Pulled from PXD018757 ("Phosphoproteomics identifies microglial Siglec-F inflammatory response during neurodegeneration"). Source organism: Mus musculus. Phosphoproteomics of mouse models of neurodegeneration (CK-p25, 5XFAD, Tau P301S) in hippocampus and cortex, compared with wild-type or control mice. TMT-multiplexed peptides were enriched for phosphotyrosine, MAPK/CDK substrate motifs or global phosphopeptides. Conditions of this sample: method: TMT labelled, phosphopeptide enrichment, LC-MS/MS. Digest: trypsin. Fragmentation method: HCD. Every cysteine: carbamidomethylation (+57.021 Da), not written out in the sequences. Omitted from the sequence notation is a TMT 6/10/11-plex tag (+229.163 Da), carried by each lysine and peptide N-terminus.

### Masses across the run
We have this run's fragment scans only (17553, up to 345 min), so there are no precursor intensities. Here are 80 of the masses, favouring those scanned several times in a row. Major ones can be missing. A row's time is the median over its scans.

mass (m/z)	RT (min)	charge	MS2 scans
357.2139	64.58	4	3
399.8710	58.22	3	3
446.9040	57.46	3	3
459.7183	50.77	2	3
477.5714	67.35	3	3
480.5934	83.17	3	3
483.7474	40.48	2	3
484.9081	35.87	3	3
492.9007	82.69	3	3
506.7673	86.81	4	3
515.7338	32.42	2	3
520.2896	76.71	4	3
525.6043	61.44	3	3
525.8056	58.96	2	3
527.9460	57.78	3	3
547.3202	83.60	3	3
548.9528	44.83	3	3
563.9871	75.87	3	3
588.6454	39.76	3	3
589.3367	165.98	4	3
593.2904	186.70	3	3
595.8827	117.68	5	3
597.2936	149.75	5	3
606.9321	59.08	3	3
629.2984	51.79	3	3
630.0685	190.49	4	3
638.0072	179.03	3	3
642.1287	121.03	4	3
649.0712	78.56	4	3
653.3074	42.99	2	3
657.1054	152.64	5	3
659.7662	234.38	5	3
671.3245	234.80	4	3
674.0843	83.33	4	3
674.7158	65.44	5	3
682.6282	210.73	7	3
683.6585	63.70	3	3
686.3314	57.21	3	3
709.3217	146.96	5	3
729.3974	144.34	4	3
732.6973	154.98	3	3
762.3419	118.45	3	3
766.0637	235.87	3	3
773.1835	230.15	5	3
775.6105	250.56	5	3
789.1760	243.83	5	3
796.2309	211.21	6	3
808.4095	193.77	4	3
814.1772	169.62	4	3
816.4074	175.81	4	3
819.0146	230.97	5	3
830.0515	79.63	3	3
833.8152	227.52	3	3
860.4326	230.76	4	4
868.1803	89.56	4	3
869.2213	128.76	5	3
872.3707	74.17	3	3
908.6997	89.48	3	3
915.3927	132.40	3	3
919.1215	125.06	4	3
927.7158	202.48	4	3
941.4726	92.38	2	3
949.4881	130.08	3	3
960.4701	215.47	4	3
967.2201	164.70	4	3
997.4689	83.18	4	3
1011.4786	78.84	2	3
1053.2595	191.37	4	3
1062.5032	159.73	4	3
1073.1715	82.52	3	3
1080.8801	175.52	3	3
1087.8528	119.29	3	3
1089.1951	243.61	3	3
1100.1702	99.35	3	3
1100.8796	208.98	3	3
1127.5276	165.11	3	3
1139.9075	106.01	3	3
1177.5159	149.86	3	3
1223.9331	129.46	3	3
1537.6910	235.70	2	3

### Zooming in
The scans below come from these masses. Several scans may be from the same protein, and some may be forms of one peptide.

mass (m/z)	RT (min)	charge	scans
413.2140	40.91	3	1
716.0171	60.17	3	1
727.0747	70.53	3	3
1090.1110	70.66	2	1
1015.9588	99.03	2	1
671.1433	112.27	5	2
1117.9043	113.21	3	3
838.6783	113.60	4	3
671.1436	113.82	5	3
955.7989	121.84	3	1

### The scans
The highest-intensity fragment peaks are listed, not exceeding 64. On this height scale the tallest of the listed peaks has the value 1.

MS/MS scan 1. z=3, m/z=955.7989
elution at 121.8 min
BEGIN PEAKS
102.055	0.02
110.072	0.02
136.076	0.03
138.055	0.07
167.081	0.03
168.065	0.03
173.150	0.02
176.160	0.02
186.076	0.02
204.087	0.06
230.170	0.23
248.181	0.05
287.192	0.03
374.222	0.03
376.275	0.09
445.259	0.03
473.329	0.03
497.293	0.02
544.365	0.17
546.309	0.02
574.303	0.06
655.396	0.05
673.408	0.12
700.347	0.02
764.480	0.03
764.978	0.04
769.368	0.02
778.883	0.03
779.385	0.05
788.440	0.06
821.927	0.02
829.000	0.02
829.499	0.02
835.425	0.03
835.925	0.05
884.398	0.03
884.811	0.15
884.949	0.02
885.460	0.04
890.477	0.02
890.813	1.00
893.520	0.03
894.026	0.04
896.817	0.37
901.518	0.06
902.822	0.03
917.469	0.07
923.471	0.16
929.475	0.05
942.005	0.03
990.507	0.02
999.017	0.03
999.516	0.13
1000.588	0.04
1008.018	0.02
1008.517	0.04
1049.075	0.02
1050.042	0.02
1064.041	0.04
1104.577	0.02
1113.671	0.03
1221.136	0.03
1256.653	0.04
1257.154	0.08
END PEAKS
Best candidate: GSAEGS(ph)S(ph)DEEGKLVIDEPAK
Confidence: 99%
Annotation: 102.06 (imm E), 230.17 (whole tag), 287.19 (b1), 374.22 (b2), 376.28 (y1), 445.26 (b3), 544.37 (y3), 546.31 (a4), 574.30 (b4), 655.40 (y4-H2O), 673.41 (y4), 700.35 (b6-H3PO4), 764.48 (y10^2), 764.98 (y10^2 isotope), 788.44 (y5), 829.00 (y11^2), 829.50 (y11^2 isotope), 893.52 (y12^2), 894.03 (y12^2 isotope), 901.52 (y6), 1000.59 (y7), 1113.67 (y8)

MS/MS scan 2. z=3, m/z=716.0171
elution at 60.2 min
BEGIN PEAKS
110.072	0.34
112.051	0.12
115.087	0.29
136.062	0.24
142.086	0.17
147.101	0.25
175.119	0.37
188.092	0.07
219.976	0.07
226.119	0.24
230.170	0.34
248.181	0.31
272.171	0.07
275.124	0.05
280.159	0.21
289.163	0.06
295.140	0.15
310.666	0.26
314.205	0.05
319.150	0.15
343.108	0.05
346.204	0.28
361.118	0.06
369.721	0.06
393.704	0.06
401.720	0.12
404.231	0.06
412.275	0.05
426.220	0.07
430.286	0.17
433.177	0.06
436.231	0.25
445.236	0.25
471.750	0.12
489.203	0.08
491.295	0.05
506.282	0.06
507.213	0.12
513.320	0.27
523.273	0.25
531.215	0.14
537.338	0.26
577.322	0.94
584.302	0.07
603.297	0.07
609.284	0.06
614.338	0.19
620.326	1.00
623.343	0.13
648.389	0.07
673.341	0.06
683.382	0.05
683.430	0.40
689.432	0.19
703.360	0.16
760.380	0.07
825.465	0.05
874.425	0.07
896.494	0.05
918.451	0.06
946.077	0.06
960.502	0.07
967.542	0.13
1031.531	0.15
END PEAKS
Best candidate: LSM(ox)PQSAAVNTT(ph)PPHNR
Confidence: 98%
Annotation: 110.07 (imm H), 175.12 (y1), 230.17 (whole tag), 289.16 (y2), 310.67 (y5^2), 412.28 (b2-H2O), 426.22 (y3), 430.29 (b2), 513.32 (b3-CH4SO), 523.27 (y4), 577.32 (b3), 603.30 (y5-NH3), 620.33 (y5), 703.36 (y6-H3PO4), 825.47 (b6-CH4SO), 918.45 (y8-H3PO4), 960.50 (b7), 967.54 (b8-CH4SO), 1031.53 (b8)

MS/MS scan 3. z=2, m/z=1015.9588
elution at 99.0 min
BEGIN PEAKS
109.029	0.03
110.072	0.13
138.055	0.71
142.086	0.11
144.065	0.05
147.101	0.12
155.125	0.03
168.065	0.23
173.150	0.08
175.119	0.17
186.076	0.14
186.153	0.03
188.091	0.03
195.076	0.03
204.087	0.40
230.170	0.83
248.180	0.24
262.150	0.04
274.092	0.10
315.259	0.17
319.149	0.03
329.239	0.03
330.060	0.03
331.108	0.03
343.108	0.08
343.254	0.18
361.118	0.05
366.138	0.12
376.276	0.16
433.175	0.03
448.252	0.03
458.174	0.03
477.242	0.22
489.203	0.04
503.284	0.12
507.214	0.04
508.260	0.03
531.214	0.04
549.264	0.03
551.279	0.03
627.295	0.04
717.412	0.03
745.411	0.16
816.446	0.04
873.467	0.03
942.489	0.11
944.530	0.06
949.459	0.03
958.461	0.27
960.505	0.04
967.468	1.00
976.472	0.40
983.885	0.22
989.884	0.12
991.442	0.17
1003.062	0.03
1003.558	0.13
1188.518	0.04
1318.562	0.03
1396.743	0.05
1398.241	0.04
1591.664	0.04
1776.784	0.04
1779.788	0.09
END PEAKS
Best candidate: ICLEAGS(ph)PTGSGDQSSR
Confidence: 90%
Annotation: 175.12 (y1), 230.17 (whole tag), 262.15 (y2), 315.26 (a1), 343.25 (b1), 477.24 (y4), 503.28 (b2), 717.41 (a4), 745.41 (b4), 816.45 (b5), 873.47 (b6), 942.49 (b7-H3PO4), 991.44 (y10), 1188.52 (y13-H3PO4)

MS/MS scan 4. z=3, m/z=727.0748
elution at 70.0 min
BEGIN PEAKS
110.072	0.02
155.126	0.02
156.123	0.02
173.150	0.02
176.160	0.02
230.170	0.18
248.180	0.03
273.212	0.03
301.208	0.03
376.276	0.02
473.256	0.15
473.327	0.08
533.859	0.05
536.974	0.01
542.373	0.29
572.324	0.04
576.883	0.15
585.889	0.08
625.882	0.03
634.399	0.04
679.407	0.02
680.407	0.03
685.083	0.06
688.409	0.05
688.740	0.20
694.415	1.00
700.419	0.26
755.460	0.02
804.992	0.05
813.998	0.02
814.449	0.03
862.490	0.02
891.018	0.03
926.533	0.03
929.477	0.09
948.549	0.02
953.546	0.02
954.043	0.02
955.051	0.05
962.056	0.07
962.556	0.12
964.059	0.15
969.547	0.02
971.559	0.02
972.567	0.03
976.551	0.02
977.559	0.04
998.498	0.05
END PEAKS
Best candidate: AGDVLEDS(ph)PKRPK
Confidence: 99%
Annotation: 230.17 (whole tag), 273.21 (a1), 301.21 (b1), 376.28 (y1), 473.26 (b3), 473.33 (y2), 533.86 (y5-NH3^2), 542.37 (y5^2), 572.32 (b4), 576.88 (y6-H3PO4^2), 634.40 (y7-H3PO4^2), 694.42 (precursor-H3PO4^3), 755.46 (y9-H3PO4^2), 804.99 (y10-H3PO4^2), 814.45 (b6), 891.02 (y12-H3PO4^2), 929.48 (b7), 998.50 (b8-H3PO4)

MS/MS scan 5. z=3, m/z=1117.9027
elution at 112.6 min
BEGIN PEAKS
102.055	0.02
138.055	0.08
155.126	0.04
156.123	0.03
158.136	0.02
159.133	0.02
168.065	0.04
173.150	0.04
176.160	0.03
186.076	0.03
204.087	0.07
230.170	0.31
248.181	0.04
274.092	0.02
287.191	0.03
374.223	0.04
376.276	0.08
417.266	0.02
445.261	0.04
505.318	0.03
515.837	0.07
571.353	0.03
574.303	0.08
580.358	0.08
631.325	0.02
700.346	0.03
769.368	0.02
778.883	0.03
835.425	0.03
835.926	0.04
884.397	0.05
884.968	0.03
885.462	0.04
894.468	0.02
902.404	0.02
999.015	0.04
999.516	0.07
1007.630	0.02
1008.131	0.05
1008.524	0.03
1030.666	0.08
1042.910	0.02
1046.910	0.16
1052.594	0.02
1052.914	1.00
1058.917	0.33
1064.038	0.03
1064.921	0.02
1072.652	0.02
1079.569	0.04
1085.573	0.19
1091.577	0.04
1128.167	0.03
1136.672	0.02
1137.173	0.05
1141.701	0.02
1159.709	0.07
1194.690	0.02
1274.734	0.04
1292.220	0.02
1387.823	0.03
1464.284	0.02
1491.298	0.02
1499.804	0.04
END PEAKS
Compared with scan 1, the neutral mass is about 486.31 Da heavier. Recurring here: that scan's b1, b2, b3, b4 and y1. Shifted by that mass, divided by the ion's charge: that scan's y3 to 1030.67 (y5 here), y4 to 1159.71 (y6 here), y5 to 1274.73 (y7 here), y6 to 1387.82 (y8 here), y10^2 to 1007.63 (y12^2 here).
Best candidate: GSAEGS(ph)S(ph)DEEGKLVIDEPAKEK
Confidence: 99%
Annotation: 102.06 (imm E), 230.17 (whole tag), 287.19 (b1), 374.22 (b2), 376.28 (y1), 417.27 (a3), 445.26 (b3), 505.32 (y2), 515.84 (y5^2), 571.35 (y6-H2O^2), 574.30 (b4), 580.36 (y6^2), 631.33 (b5), 700.35 (b6-H3PO4), 1007.63 (y12^2), 1008.13 (y12^2 isotope), 1030.67 (y5), 1128.17 (y14-NH3^2), 1136.67 (y14^2), 1137.17 (y14^2 isotope), 1141.70 (y6-H2O), 1159.71 (y6), 1274.73 (y7), 1387.82 (y8)

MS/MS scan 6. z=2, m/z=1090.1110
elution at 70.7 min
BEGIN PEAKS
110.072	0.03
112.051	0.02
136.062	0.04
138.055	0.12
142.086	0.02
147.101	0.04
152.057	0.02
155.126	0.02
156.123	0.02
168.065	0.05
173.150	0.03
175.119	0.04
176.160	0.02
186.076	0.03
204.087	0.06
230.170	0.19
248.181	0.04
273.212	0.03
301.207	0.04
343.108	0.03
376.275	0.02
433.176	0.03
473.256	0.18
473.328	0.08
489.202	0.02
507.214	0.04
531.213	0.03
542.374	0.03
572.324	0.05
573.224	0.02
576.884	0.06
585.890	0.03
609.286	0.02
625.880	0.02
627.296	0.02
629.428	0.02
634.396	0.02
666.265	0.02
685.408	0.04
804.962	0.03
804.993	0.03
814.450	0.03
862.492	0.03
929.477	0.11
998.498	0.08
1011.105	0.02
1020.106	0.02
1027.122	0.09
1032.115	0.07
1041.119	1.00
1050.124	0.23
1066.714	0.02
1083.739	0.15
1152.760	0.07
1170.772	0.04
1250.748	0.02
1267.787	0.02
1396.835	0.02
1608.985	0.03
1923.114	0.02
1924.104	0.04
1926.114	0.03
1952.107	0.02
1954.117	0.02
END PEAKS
Same neutral mass as scan 4, in a different charge state. Recurring here: scan 4's b1, b3, b4, b6, b7, y1 and y2.
Best candidate: AGDVLEDS(ph)PKRPK
Confidence: 99%
Annotation: 230.17 (whole tag), 273.21 (a1), 301.21 (b1), 376.28 (y1), 473.26 (b3), 473.33 (y2), 572.32 (b4), 576.88 (y6-H3PO4^2), 629.43 (y3), 634.40 (y7-H3PO4^2), 685.41 (b5), 804.96 (b11-H3PO4^2), 804.99 (y10-H3PO4^2), 814.45 (b6), 929.48 (b7), 998.50 (b8-H3PO4), 1041.12 (precursor-H3PO4^2), 1066.71 (y5-NH3), 1083.74 (y5), 1152.76 (y6-H3PO4), 1250.75 (y6), 1267.79 (y7-H3PO4), 1396.84 (y8-H3PO4), 1608.99 (y10-H3PO4)

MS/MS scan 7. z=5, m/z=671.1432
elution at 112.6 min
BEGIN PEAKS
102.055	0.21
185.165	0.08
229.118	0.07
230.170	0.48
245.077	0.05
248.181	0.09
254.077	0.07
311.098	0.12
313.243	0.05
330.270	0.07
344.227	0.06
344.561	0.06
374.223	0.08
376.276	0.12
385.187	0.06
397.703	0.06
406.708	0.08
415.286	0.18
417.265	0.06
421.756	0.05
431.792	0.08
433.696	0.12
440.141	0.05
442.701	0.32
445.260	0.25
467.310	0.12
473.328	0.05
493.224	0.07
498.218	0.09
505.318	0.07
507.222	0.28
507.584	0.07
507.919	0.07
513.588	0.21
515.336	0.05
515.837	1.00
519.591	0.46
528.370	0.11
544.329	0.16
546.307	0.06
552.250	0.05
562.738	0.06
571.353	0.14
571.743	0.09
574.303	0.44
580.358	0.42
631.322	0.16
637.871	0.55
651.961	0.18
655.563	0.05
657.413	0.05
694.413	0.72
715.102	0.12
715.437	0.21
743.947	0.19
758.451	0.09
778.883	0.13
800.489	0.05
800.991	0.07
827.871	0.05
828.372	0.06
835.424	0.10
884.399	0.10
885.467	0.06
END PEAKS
The same neutral mass as scan 5, in a different charge state and at about the same time. Shared peaks include scan 5's b2, b3, b4, b5, y1, y2, y5^2 and y6^2.
Best candidate: GSAEGS(ph)S(ph)DEEGKLVIDEPAKEK
Confidence: 99%
Annotation: 102.06 (imm E), 229.12 (int ID), 230.17 (whole tag), 245.08 (int DE), 344.23 (y5^3), 344.56 (y5^3 isotope), 374.22 (b2), 376.28 (y1), 415.29 (int GK), 417.27 (a3), 431.79 (y3^2), 445.26 (b3), 467.31 (y4^2), 505.32 (y2), 515.84 (y5^2), 528.37 (int GKL), 544.33 (int EGK), 546.31 (a4), 571.35 (y6-H2O^2), 574.30 (b4), 580.36 (y6^2), 631.32 (b5), 637.87 (y7^2), 657.41 (int EGKL), 694.41 (y8^2), 715.10 (y13^3), 715.44 (y13^3 isotope), 743.95 (y9^2), 800.49 (y10^2), 800.99 (y10^2 isotope), 827.87 (b12-H3PO4^2), 828.37 (b12-H3PO4^2 isotope)

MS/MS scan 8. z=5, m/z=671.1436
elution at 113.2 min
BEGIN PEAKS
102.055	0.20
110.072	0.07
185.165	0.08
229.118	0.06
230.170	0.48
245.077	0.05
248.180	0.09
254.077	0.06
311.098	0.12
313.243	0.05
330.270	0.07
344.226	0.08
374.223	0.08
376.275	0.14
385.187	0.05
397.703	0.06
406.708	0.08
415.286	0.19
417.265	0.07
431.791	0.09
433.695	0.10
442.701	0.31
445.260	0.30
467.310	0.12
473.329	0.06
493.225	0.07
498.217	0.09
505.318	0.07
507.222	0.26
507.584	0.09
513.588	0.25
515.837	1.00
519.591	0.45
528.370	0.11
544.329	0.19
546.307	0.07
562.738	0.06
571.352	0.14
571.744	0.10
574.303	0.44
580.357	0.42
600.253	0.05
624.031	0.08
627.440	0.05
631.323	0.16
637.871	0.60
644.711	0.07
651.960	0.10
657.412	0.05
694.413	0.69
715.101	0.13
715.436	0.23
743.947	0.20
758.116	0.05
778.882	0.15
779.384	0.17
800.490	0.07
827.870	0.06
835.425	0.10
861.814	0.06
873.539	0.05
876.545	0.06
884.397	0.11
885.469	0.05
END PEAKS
Same precursor as scan 7. Recurring here: scan 7's y5^2, y5^3, y6^2, y7^2, y8^2, y9^2, y10^2 and y13^3.
Best candidate: GSAEGS(ph)S(ph)DEEGKLVIDEPAKEK
Confidence: 99%
Annotation: 102.06 (imm E), 229.12 (int ID), 230.17 (whole tag), 245.08 (int DE), 344.23 (y5^3), 374.22 (b2), 376.28 (y1), 415.29 (int GK), 417.27 (a3), 431.79 (y3^2), 445.26 (b3), 467.31 (y4^2), 505.32 (y2), 515.84 (y5^2), 528.37 (int GKL), 544.33 (int EGK), 546.31 (a4), 571.35 (y6-H2O^2), 574.30 (b4), 580.36 (y6^2), 627.44 (int GKLV), 631.32 (b5), 637.87 (y7^2), 657.41 (int EGKL), 694.41 (y8^2), 715.10 (y13^3), 715.44 (y13^3 isotope), 743.95 (y9^2), 758.12 (y14^3), 800.49 (y10^2), 827.87 (b12-H3PO4^2)

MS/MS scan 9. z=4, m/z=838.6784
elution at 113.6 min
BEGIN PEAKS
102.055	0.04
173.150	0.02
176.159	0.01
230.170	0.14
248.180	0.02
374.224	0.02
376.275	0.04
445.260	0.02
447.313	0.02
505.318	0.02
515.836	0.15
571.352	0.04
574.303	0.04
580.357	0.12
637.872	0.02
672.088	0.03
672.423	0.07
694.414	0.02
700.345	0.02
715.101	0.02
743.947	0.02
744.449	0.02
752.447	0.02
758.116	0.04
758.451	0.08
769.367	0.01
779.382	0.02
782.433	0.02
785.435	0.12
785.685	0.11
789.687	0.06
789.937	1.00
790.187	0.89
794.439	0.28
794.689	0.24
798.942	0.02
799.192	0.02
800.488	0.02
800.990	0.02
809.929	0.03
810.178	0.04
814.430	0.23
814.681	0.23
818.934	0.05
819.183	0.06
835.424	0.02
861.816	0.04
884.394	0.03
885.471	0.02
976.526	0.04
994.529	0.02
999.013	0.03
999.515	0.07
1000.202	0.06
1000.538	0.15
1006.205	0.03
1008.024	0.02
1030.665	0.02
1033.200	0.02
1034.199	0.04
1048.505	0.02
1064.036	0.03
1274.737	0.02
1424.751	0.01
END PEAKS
The same neutral mass as scan 5, in a different charge state. Shared peaks include that scan's b3, b4, y1, y2, y5, y5^2, y6^2 and y7.
Best candidate: GSAEGS(ph)S(ph)DEEGKLVIDEPAKEK
Confidence: 90%
Annotation: 102.06 (imm E), 230.17 (whole tag), 374.22 (b2), 376.28 (y1), 445.26 (b3), 505.32 (y2), 515.84 (y5^2), 571.35 (y6-H2O^2), 574.30 (b4), 580.36 (y6^2), 637.87 (y7^2), 672.09 (y12^3), 694.41 (y8^2), 700.35 (b6-H3PO4), 715.10 (y13^3), 743.95 (y9^2), 744.45 (y9^2 isotope), 758.12 (y14^3), 758.45 (y14^3 isotope), 800.49 (y10^2), 800.99 (y10^2 isotope), 1030.67 (y5), 1274.74 (y7)

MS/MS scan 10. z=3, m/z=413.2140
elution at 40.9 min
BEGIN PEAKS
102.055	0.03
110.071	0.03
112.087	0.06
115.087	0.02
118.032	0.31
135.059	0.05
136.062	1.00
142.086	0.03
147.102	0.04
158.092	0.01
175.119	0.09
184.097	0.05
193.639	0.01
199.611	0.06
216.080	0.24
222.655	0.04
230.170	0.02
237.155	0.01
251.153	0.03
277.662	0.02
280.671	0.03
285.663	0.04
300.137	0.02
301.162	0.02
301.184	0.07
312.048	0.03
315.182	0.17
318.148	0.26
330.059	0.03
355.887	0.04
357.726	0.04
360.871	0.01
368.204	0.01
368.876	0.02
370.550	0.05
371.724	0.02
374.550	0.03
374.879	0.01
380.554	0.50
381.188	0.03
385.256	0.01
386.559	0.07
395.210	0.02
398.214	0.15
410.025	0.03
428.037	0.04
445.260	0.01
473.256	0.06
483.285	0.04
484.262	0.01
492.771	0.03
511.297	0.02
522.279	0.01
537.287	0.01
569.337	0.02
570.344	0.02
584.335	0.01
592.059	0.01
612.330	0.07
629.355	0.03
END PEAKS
Best candidate: RGGELPGS(ph)R
Confidence: 99%
Annotation: 102.06 (imm E), 112.09 (imm R-NH3), 158.09 (y1-NH3), 175.12 (y1), 193.64 (b1^2), 199.61 (y4-H3PO4^2), 230.17 (whole tag), 301.16 (y3-H3PO4), 315.18 (b4^2), 371.72 (b5^2), 380.55 (precursor-H3PO4^3), 398.21 (y4-H3PO4), 483.29 (b3-NH3), 511.30 (y5-H3PO4), 612.33 (b4-NH3), 629.36 (b4)

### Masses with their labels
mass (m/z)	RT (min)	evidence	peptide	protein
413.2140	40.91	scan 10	RGGELPGS(ph)R	Phf24
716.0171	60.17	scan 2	LSM(ox)PQSAAVNTT(ph)PPHNR	Ralgapb
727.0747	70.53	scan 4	AGDVLEDS(ph)PKRPK	Hdgf
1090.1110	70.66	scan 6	AGDVLEDS(ph)PKRPK	Hdgf
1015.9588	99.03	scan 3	ICLEAGS(ph)PTGSGDQSSR	Amer2
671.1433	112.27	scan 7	GSAEGS(ph)S(ph)DEEGKLVIDEPAKEK	Hdgf
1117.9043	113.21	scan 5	GSAEGS(ph)S(ph)DEEGKLVIDEPAKEK	Hdgf
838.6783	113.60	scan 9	GSAEGS(ph)S(ph)DEEGKLVIDEPAKEK	Hdgf
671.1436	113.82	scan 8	GSAEGS(ph)S(ph)DEEGKLVIDEPAKEK	Hdgf
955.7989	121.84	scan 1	GSAEGS(ph)S(ph)DEEGKLVIDEPAK	Hdgf

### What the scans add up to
- Scans 1, 4, 5, 6, 7, 8 and 9: 3 peptides of Hepatoma-derived growth factor (Hdgf, P51859). These scans cover residues 127-148 and 158-170 of its 237 residues.